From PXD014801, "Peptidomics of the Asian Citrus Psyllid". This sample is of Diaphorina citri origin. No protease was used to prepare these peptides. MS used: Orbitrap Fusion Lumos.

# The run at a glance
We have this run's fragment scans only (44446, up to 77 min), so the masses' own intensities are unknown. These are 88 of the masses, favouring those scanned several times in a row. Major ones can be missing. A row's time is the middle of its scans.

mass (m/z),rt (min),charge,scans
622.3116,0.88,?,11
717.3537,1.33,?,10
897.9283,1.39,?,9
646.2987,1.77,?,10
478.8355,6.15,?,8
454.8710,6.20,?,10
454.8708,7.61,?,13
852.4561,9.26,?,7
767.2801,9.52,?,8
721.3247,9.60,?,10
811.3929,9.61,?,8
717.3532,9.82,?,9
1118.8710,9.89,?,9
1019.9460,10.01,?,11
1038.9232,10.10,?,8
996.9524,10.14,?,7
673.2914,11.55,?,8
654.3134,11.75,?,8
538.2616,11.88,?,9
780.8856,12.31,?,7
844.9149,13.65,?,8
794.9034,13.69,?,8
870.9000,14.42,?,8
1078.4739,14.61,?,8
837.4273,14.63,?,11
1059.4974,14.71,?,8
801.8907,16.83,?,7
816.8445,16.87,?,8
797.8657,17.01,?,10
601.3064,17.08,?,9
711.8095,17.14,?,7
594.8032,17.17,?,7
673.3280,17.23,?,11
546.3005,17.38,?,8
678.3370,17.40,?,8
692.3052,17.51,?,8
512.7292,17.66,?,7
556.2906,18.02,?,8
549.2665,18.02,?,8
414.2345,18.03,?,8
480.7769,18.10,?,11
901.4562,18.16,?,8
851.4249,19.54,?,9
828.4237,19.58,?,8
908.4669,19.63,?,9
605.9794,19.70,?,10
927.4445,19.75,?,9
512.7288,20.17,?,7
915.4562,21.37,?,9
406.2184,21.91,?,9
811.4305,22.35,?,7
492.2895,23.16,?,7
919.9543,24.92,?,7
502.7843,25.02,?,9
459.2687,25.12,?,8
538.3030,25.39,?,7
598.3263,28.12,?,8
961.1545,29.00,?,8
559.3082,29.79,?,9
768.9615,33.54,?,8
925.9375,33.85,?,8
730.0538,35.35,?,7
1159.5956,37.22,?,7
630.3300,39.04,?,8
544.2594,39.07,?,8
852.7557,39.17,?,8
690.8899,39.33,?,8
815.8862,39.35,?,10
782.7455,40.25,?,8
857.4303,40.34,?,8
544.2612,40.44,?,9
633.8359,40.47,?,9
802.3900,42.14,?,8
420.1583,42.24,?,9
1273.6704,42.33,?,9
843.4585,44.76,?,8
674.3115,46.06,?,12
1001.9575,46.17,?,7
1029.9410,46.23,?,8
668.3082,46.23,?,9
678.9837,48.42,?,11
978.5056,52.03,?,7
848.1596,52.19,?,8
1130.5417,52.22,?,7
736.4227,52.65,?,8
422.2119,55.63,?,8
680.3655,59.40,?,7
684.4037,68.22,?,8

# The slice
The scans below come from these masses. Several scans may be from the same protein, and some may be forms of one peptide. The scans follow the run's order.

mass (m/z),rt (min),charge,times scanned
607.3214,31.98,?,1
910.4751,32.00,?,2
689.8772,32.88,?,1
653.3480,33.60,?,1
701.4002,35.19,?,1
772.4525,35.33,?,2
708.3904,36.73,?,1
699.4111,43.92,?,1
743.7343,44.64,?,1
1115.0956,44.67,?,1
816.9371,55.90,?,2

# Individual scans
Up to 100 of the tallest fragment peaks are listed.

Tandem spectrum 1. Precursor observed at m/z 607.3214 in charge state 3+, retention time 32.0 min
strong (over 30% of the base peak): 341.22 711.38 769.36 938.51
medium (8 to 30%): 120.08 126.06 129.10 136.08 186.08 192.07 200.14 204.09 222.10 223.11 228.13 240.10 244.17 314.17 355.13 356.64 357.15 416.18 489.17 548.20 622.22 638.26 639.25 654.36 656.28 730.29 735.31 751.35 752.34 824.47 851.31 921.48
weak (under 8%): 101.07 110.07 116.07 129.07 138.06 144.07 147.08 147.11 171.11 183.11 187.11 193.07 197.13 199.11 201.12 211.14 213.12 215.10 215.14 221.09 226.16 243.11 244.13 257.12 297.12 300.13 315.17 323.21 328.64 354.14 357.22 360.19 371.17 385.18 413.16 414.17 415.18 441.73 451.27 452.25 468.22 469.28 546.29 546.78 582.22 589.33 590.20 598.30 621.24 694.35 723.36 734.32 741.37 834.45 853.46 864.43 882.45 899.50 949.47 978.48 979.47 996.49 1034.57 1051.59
Matched peaks:
- y1 +K, 147.11
- y2 +P, 244.17
- y3 +P, 341.22
- y3 2+, 171.11
- y6 +GQQ, 654.36
- y7 +G, 711.38
- y8 +L, 824.47
- y9 +N, 938.51
- y10 +L, 1051.59
- b2 +QQ, 257.12
- b4 +GG, 371.17
- b8, 656.28
- b9 +L, 769.36
- b10 +L, 882.45
- b11 +N, 996.49
- y1-H2O, 129.10
- y2-H2O, 226.16
- y3-H2O, 323.21
- y4-H2O, 451.27
- y4-NH3, 452.25
- y7-NH3, 694.35
- y9-NH3, 921.48
- y10-NH3, 1034.57
- b2-NH3, 240.10
- b3-NH3, 297.12
- b4-NH3, 354.14
- b7-NH3, 582.22
- b8-H2O, 638.26
- b8-NH3, 639.25
- b9-H2O, 751.35
- b9-NH3, 752.34
- b10-H2O, 864.43
- b11-H2O, 978.48
- a1, 101.07
- a9, 741.37
- int. LN-CO, 200.14
- int. LN, 228.13
- int. QGG, 243.11
- int. QGGG, 300.13
Top candidate: QQGGGNGGLLNLGGQQPPK (0.99)
Source protein: Carboxylesterase 1E (LOC103512332, A0A3Q0IZK8)

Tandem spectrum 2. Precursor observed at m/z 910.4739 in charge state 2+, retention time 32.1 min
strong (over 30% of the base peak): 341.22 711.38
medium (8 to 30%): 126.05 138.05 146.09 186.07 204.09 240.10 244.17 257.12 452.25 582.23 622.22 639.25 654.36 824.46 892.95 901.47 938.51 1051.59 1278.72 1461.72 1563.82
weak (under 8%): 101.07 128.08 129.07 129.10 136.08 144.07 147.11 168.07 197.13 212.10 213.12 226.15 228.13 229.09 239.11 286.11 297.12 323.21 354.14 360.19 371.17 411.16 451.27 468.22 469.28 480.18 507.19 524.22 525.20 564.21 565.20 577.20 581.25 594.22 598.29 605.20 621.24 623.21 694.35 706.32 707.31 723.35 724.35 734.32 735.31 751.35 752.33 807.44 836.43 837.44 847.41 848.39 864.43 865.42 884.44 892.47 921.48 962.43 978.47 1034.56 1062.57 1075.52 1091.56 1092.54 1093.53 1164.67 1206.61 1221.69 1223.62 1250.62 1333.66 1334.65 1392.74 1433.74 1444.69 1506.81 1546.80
Same neutral mass as scan 1, at another charge and at about the same time. Recurring here: that scan's y1, y2, y3, y6, y7, y8, y9 and y10.
Matched peaks:
- y1 +K, 147.11
- y2 +P, 244.17
- y3 +P, 341.22
- y4 +Q, 469.28
- y6 +GQ, 654.36
- y7 +G, 711.38
- y8 +L, 824.46
- y9 +N, 938.51
- y10 +L, 1051.59
- y11 +L, 1164.67
- y12 +G, 1221.69
- y13 +G, 1278.72
- y16 +GGN, 1506.81
- y17 +G, 1563.82
- b2 +QQ, 257.12
- b4 +GG, 371.17
- b14, 1223.62
- y1-H2O, 129.10
- y2-H2O, 226.15
- y3-H2O, 323.21
- y4-H2O, 451.27
- y4-NH3, 452.25
- y7-NH3, 694.35
- y8-NH3, 807.44
- y9-NH3, 921.48
- y10-NH3, 1034.56
- y17-NH3, 1546.80
- b2-H2O, 239.11
- b2-NH3, 240.10
- b3-NH3, 297.12
- b4-NH3, 354.14
- b6-H2O, 524.22
- b6-NH3, 525.20
- b7-NH3, 582.23
- b8-NH3, 639.25
- b9-H2O, 751.35
- b9-NH3, 752.33
- b10-H2O, 864.43
- b10-NH3, 865.42
- b11-H2O, 978.47
- b12-H2O, 1091.56
- b12-NH3, 1092.54
- b15-H2O, 1333.66
- b15-NH3, 1334.65
- b16-H2O, 1461.72
- a1, 101.07
- p-H2O 2+, 901.47
- int. LN, 228.13
- int. GGN, 229.09
- int. GGGN, 286.11
Top candidate: QQGGGNGGLLNLGGQQPPK (0.99)
Source protein: Carboxylesterase 1E (LOC103512332, A0A3Q0IZK8)

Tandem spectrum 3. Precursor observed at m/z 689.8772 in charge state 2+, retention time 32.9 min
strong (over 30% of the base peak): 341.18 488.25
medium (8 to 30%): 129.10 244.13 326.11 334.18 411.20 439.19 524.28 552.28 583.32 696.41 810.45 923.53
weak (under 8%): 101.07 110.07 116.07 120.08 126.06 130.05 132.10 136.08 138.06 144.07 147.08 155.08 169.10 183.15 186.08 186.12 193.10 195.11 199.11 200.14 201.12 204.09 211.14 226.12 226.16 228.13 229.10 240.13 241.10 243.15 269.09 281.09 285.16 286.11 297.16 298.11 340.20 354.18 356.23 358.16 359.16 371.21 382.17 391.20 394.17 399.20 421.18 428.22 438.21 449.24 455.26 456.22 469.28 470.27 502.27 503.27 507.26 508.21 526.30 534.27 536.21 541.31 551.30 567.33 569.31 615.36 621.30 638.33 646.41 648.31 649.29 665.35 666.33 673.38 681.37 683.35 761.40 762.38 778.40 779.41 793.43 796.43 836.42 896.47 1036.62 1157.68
Matched peaks:
- y1 +Q, 147.08
- y2 +P, 244.13
- y3 +P, 341.18
- y4 +K, 469.28
- y5 +G, 526.30
- y6 +G, 583.32
- y7 +L, 696.41
- y8 +N, 810.45
- y9 +L, 923.53
- y10 +L, 1036.62
- b3 +GGN, 229.10
- b4 +G, 286.11
- b6 +GL, 456.22
- b7 +L, 569.31
- b8 +N, 683.35
- b9 +L, 796.43
- y1-NH3, 130.05
- y2-H2O, 226.12
- b4-NH3, 269.09
- b5-NH3, 326.11
- b6-H2O, 438.21
- b6-NH3, 439.19
- b7-H2O, 551.30
- b7-NH3, 552.28
- b8-NH3, 666.33
- b9-NH3, 779.41
- b10-NH3, 836.42
- a6, 428.22
- a7, 541.31
- p-NH3 2+, 681.37
- int. GK, 186.12
- int. PP, 195.11
- int. LN-CO, 200.14
- int. KP, 226.16
- int. LN, 228.13
- int. GGK, 243.15
- int. NLG, 285.16
- int. GGKP, 340.20
- int. LGGK, 356.23
- imm Q, 101.07
Top candidate: GGNGGLLNLGGKPPQ (0.99)
Source protein: Carboxylesterase 1E (LOC103512332, A0A3Q0IZK8)

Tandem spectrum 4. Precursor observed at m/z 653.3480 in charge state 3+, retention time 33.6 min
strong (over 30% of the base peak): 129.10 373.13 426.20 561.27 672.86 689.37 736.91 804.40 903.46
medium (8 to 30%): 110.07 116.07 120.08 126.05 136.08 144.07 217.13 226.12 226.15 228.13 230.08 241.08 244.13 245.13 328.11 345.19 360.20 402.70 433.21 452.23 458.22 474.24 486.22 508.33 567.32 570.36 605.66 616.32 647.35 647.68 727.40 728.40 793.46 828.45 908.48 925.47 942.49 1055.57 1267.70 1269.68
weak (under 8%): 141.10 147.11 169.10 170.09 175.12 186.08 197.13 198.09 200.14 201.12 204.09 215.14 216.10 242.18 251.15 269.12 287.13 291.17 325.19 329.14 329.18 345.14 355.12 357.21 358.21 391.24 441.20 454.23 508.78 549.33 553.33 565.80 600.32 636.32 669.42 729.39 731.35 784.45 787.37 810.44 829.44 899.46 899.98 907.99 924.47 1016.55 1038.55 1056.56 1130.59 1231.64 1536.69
Matched peaks:
- y1 +R, 175.12
- y4 +GGA, 360.20
- y5 +N, 474.24
- y6 +S, 561.27
- y7 +K, 689.37
- y7 2+, 345.19
- y8 +D, 804.40
- y8 2+, 402.70
- y9 +V, 903.46
- y9 2+, 452.23
- y10 +L, 1016.55
- y10 2+, 508.78
- y11 +N, 1130.59
- y11 2+, 565.80
- y12 +T, 1231.64
- y12 2+, 616.32
- y13 2+ +L, 672.86
- y14 2+ +K, 736.91
- y15 2+ +I, 793.46
- y16 3+ +N, 567.32
- y17 2+ +D, 907.99
- y17 3+, 605.66
- b1 +[+42.0106]-T, 144.07
- b3 +DN, 373.13
- b4 +I, 486.22
- b6 +KL, 727.40
- b7 +T, 828.45
- b8 +N, 942.49
- b9 +L, 1055.57
- b11 +VD, 1269.68
- y8-NH3, 787.37
- y14-NH3 2+, 728.40
- y15-H2O 2+, 784.45
- b2-H2O, 241.08
- b3-H2O, 355.12
- b7-H2O, 810.44
- b8-H2O, 924.47
- b9-NH3, 1038.55
- a1, 116.07
- a3, 345.14
- a4, 458.22
- p-H2O 3+, 647.35
- p-NH3 3+, 647.68
- int. LT-H2O, 197.13
- int. TN-H2O, 198.09
- int. NI-CO, 200.14
- int. LT, 215.14
- int. TN, 216.10
- int. NI, 228.13
- int. DN, 230.08
- int. IK, 242.18
- int. DK, 244.13
- int. LTN, 329.18
Top candidate: [+42.0106]-TDNIKLTNLVDKSNGGAR (0.99)
Source protein: Proton-coupled amino acid transporter-like protein CG1139 isoform X1 (LOC103520642, A0A3Q0JGM2)

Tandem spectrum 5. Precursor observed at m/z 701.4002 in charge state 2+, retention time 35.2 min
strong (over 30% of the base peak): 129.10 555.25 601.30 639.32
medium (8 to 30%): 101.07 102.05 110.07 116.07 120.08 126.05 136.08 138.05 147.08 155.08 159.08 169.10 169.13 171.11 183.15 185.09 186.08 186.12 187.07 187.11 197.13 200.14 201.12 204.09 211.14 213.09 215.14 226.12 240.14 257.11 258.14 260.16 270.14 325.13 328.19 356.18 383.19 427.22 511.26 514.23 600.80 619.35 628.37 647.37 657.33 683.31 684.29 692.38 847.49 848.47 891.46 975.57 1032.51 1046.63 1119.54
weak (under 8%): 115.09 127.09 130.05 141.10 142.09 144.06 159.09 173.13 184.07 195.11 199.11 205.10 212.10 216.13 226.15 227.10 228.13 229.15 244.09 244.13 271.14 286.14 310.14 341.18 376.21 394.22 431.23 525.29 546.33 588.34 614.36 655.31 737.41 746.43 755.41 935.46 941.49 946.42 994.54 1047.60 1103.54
Matched peaks:
- y1 +Q, 147.08
- y2 +L, 260.16
- y5 +TGK, 546.33
- y6 +T, 647.37
- y7 +V, 746.43
- y8 +T, 847.49
- y9 +K, 975.57
- y10 +A, 1046.63
- b1 +[+42.0106]-V, 142.09
- b2 +D, 257.11
- b3 +V, 356.18
- b4 +A, 427.22
- b7 +KTV, 755.41
- b12 2+, 628.37
- y1-NH3, 130.05
- b7-H2O, 737.41
- b12-H2O 2+, 619.35
- a3, 328.19
- imm Q, 101.07
Top candidate: [+42.0106]-VDVAKTVTTGKLQ (0.99)
Source protein: Conserved oligomeric Golgi complex subunit 3 (LOC103517909, A0A1S3DHN3)

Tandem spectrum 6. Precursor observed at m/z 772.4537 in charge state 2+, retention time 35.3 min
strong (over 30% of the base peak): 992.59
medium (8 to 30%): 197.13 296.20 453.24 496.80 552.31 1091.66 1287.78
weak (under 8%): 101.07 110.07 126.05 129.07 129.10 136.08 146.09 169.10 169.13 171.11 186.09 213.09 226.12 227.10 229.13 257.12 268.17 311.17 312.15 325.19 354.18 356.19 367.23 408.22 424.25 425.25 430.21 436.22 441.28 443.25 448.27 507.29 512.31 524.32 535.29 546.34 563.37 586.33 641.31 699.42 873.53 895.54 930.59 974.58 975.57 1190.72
Matched peaks:
- y6, 586.33
- y7 +I, 699.42
- y9 +PV, 895.54
- y9 2+, 448.27
- y10 +P, 992.59
- y10 2+, 496.80
- y11 +V, 1091.66
- y11 2+, 546.34
- y12 +V, 1190.72
- y13 +P, 1287.78
- b2 +AG, 129.07
- b3 +Q, 257.12
- b4 +P, 354.18
- b5 +V, 453.24
- b6 +V, 552.31
- y10-H2O, 974.58
- y10-NH3, 975.57
- b5-NH3, 436.22
- b6-NH3, 535.29
- a2, 101.07
- a3, 229.13
- a5, 425.25
- a6, 524.32
- int. PV-CO, 169.13
- int. PV, 197.13
- int. QP, 226.12
- int. PVV, 296.20
- int. PGGV, 311.17
- int. QPV, 325.19
- int. QPVV, 424.25
- int. PPVIR, 563.37
Top candidate: AGQPVVPPVIRPGGVT (0.99)
Source protein: Kinesin heavy chain (LOC103508915, A0A3Q0IWX6)

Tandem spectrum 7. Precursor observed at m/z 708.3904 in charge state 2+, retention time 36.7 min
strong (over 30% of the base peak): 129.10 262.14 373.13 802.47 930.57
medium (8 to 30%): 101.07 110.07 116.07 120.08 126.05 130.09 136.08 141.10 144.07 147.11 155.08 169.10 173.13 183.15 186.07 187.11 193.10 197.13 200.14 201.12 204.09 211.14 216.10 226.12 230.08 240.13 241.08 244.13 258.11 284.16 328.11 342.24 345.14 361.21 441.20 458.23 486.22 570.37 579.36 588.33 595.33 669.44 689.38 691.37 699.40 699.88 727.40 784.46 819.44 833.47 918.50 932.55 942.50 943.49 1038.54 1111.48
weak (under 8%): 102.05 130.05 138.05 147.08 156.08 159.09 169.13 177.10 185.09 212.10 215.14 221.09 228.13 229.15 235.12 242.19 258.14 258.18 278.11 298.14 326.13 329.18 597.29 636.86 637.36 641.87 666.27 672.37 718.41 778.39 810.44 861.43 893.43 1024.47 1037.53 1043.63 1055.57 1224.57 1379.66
Relative to scan 4, this peptide measures about 542.26 Da lighter. Recurring here: that scan's b1, b3, b4, b6, b8 and b9. Shifted by that mass: that scan's y7 to 147.11 (y1 here), y8 to 262.14 (y2 here), y9 to 361.21 (y3 here), y11 to 588.33 (y5 here), y12 to 689.38 (y6 here).
Matched peaks:
- y1 +K, 147.11
- y2 +D, 262.14
- y3 +V, 361.21
- y5 +NL, 588.33
- y6 +T, 689.38
- y7 +L, 802.47
- y8 +K, 930.57
- y9 +I, 1043.63
- y10 2+ +N, 579.36
- y11 2+ +D, 636.86
- b1 +[+42.0106]-T, 144.07
- b3 +DN, 373.13
- b4 +I, 486.22
- b6 +KL, 727.40
- b8 +TN, 942.50
- b9 +L, 1055.57
- y1-H2O, 129.10
- y1-NH3, 130.09
- y2-H2O, 244.13
- y7-H2O, 784.46
- b2-H2O, 241.08
- b5-NH3, 597.29
- b7-H2O, 810.44
- b9-NH3, 1038.54
- a1, 116.07
- a3, 345.14
- a6, 699.40
- p-NH3 2+, 699.88
- int. LTN, 329.18
- y11 2+ M+1, 637.36
Top candidate: [+42.0106]-TDNIKLTNLVDK (0.99)
Source protein: Proton-coupled amino acid transporter-like protein CG1139 isoform X1 (LOC103520642, A0A3Q0JGM2)

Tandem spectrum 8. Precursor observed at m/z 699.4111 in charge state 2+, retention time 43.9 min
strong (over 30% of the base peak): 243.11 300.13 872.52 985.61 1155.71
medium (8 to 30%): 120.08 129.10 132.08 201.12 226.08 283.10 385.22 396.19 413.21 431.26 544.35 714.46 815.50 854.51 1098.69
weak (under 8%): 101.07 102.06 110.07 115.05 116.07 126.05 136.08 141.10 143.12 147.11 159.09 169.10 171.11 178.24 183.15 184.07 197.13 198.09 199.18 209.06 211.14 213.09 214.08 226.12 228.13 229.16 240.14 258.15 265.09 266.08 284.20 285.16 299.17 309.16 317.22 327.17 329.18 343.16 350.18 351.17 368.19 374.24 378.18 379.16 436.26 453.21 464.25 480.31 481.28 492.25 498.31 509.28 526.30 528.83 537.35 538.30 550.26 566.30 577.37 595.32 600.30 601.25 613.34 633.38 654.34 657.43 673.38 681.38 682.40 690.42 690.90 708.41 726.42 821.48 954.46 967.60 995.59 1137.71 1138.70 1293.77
Matched peaks:
- y1 +K, 147.11
- y3 +GL, 317.22
- y4 +G, 374.24
- y5 +G, 431.26
- y6 +L, 544.35
- y7 +L, 657.43
- y8 +G, 714.46
- y9 +T, 815.50
- y10 +G, 872.52
- y11 +L, 985.61
- y12 +L, 1098.69
- y13 +G, 1155.71
- b2 +NQ, 243.11
- b3 +G, 300.13
- b4 +L, 413.21
- b5 +L, 526.30
- y1-H2O, 129.10
- y10-H2O, 854.51
- y11-H2O, 967.60
- y13-H2O, 1137.71
- y13-NH3, 1138.70
- y14-H2O 2+, 633.38
- b2-NH3, 226.08
- b3-NH3, 283.10
- b4-NH3, 396.19
- b5-NH3, 509.28
- b6-NH3, 566.30
- a4, 385.22
- a5, 498.31
- p-NH3 2+, 690.90
- int. GG, 115.05
- int. GL-CO, 143.12
- int. GL, 171.11
- int. LGG, 228.13
- int. GLL, 284.20
- int. LGGG, 285.16
- int. QGL, 299.17
- int. LGTG, 329.18
- imm Q, 101.07
Top candidate: NQGLLGTGLLGGGLK (0.99)
Source protein: Carboxylesterase 1E (LOC103512332, A0A3Q0IZK8)

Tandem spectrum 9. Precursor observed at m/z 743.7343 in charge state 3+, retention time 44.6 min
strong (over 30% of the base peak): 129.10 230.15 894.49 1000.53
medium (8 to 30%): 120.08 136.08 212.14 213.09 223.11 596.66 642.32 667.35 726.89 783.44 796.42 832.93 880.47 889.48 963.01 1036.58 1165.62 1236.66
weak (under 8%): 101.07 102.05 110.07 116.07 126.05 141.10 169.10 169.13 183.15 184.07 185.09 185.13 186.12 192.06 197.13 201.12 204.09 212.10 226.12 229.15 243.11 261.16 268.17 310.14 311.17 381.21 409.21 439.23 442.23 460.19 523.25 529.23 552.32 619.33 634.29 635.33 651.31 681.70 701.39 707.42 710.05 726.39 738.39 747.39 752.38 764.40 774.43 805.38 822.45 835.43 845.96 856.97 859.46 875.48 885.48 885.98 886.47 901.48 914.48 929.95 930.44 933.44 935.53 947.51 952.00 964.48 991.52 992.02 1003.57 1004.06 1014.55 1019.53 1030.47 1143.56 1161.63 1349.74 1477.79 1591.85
Matched peaks:
- y2 +FG, 223.11
- y6, 707.42
- y7 +D, 822.45
- y8 +L, 935.53
- y9 +T, 1036.58
- y10 +E, 1165.62
- y11 +A, 1236.66
- y12 +L, 1349.74
- y13 +Q, 1477.79
- y14 +N, 1591.85
- y14 2+, 796.42
- y15 2+ +V, 845.96
- y16 2+ +P, 894.49
- y17 2+ +D, 952.00
- y18 2+ +P, 1000.53
- y18 3+, 667.35
- y19 3+ +K, 710.05
- b2 +TK, 230.15
- b4 +PD, 442.23
- b17 2+, 947.51
- b18 2+ +I, 1004.06
- y16-H2O 2+, 885.48
- y16-NH3 2+, 885.98
- y18-H2O 2+, 991.52
- y18-NH3 2+, 992.02
- b2-H2O, 212.14
- int. PV-CO, 169.13
- int. PD-CO, 185.09
- int. LA, 185.13
- int. PV, 197.13
- int. PD, 213.09
- int. NQ, 243.11
- int. IF, 261.16
- int. PDP, 310.14
- int. PVN, 311.17
- int. PDPV, 409.21
- int. PVNQ, 439.23
- int. PDPVN, 523.25
- int. PVNQL, 552.32
- int. PDPVNQ, 651.31
- imm Q, 101.07
- imm E, 102.05
- imm F, 120.08
Top candidate: TKPDPVNQLAETLDRSKIFG (0.99)
Source protein: Eukaryotic translation initiation factor 4H-like isoform X1 (LOC103508862, A0A1S4EB57)

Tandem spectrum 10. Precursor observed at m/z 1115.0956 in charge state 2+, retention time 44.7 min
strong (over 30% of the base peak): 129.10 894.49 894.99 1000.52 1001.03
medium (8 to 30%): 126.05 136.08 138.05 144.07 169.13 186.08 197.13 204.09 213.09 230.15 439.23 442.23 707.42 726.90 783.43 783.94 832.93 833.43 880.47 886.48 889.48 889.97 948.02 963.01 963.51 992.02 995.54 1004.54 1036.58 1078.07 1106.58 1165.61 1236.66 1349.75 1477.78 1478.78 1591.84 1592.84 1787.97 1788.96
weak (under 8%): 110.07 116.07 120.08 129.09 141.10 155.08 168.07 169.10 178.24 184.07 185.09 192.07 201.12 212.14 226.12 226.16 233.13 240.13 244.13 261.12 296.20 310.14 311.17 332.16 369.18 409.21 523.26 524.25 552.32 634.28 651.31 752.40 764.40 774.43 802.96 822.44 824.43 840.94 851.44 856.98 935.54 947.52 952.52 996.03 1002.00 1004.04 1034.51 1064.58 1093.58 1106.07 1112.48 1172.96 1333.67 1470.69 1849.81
Same neutral mass as scan 9, in a different charge state and at about the same time. Shared peaks include that scan's y9, y10, y11, y12, y13, y14, y16 2+ and y18 2+.
Matched peaks:
- y6, 707.42
- y7 +D, 822.44
- y8 +L, 935.54
- y9 +T, 1036.58
- y10 +E, 1165.61
- y11 +A, 1236.66
- y12 +L, 1349.75
- y13 +Q, 1477.78
- y14 +N, 1591.84
- y16 +PV, 1787.97
- y16 2+, 894.49
- y18 2+ +PD, 1000.52
- b2 +TK, 230.15
- b4 +PD, 442.23
- b7 +PVN, 752.40
- b8 +Q, 880.47
- b10 +LA, 1064.58
- b17 2+, 947.52
- b18 2+ +I, 1004.04
- y18-NH3 2+, 992.02
- b2-H2O, 212.14
- b18-NH3 2+, 995.54
- p-NH3 2+, 1106.58
- int. PDP, 310.14
- int. PVN, 311.17
- int. PDPV, 409.21
- int. PVNQ, 439.23
- int. PVNQL, 552.32
- int. PDPVNQ, 651.31
- imm F, 120.08
- y16 2+ M+1, 894.99
- y18 2+ M+1, 1001.03
- b18 2+ M+1, 1004.54
- y13 M+1, 1478.78
- y14 M+1, 1592.84
Top candidate: TKPDPVNQLAETLDRSKIFG (0.99)
Source protein: Eukaryotic translation initiation factor 4H-like isoform X1 (LOC103508862, A0A1S4EB57)

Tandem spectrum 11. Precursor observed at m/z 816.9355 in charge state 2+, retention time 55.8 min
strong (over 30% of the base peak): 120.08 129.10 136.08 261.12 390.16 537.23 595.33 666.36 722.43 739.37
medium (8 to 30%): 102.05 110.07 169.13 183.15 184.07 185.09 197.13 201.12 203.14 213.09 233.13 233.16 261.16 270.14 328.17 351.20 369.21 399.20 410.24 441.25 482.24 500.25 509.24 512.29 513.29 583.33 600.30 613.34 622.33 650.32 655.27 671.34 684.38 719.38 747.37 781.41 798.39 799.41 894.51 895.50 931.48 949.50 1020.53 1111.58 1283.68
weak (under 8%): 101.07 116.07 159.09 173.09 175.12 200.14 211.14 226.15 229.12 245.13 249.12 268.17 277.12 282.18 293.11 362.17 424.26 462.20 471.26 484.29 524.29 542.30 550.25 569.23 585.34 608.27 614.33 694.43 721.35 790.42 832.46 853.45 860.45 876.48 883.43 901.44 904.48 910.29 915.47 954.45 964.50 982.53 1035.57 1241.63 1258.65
Matched peaks:
- y2 +IA, 203.14
- y6, 739.37
- y8 +PI, 949.50
- y9 +A, 1020.53
- b2 +TA, 173.09
- b3 +P, 270.14
- b4 +V, 369.21
- b5 +M, 500.25
- b6 +L, 613.34
- b7 +A, 684.38
- b8 +P, 781.41
- b9 +I, 894.51
- b12 +PYE, 1283.68
- y6-H2O, 721.35
- y8-H2O, 931.48
- b4-H2O, 351.20
- b5-H2O, 482.24
- b6-H2O, 595.33
- b7-H2O, 666.36
- a6, 585.34
- int. APV, 268.17
- int. LAP, 282.18
- int. PVM, 328.17
- int. PYE, 390.16
- int. APVM, 399.20
- int. PVML, 441.25
- int. PIPY, 471.26
- int. PVMLA, 512.29
- int. PYEF, 537.23
- int. PIPYE, 600.30
- int. PYEFI, 650.32
- int. PIPYEF, 747.37
- imm E, 102.05
- imm F, 120.08
- imm Y, 136.08
Top candidate: TAPVMLAPIPYEFIA (0.99)
Source protein: Large ribosomal subunit protein eL21 (LOC103505979, A0A1S3CVI1)

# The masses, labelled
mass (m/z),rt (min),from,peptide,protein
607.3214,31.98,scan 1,QQGGGNGGLLNLGGQQPPK,Carboxylesterase 1E (A0A3Q0IZK8)
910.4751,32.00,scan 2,QQGGGNGGLLNLGGQQPPK,Carboxylesterase 1E (A0A3Q0IZK8)
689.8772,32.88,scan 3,GGNGGLLNLGGKPPQ,Carboxylesterase 1E (A0A3Q0IZK8)
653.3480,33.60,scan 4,[+42.0106]-TDNIKLTNLVDKSNGGAR,Proton-coupled amino acid transporter-like protein CG1139 isoform X1 (A0A3Q0JGM2)
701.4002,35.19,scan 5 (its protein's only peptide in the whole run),[+42.0106]-VDVAKTVTTGKLQ,Conserved oligomeric Golgi complex subunit 3 (A0A1S3DHN3) (rests on one peptide)
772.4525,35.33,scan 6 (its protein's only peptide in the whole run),AGQPVVPPVIRPGGVT,Kinesin heavy chain (A0A3Q0IWX6) (rests on one peptide)
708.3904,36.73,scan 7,[+42.0106]-TDNIKLTNLVDK,Proton-coupled amino acid transporter-like protein CG1139 isoform X1 (A0A3Q0JGM2)
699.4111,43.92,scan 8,NQGLLGTGLLGGGLK,Carboxylesterase 1E (A0A3Q0IZK8)
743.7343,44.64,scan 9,TKPDPVNQLAETLDRSKIFG,Eukaryotic translation initiation factor 4H-like isoform X1 (A0A1S4EB57)
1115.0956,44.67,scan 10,TKPDPVNQLAETLDRSKIFG,Eukaryotic translation initiation factor 4H-like isoform X1 (A0A1S4EB57)
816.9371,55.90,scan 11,TAPVMLAPIPYEFIA,Large ribosomal subunit protein eL21 (A0A1S3CVI1)

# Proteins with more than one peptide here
- Scans 1, 2, 3 and 8: 3 peptides of Carboxylesterase 1E (LOC103512332, A0A3Q0IZK8). These scans cover residues 734-767 and 780-794 of its 826 residues.
- Scans 4 and 7: 2 peptides of Proton-coupled amino acid transporter-like protein CG1139 isoform X1 (LOC103520642, A0A3Q0JGM2). These scans cover residues 15-32 of its 401 residues.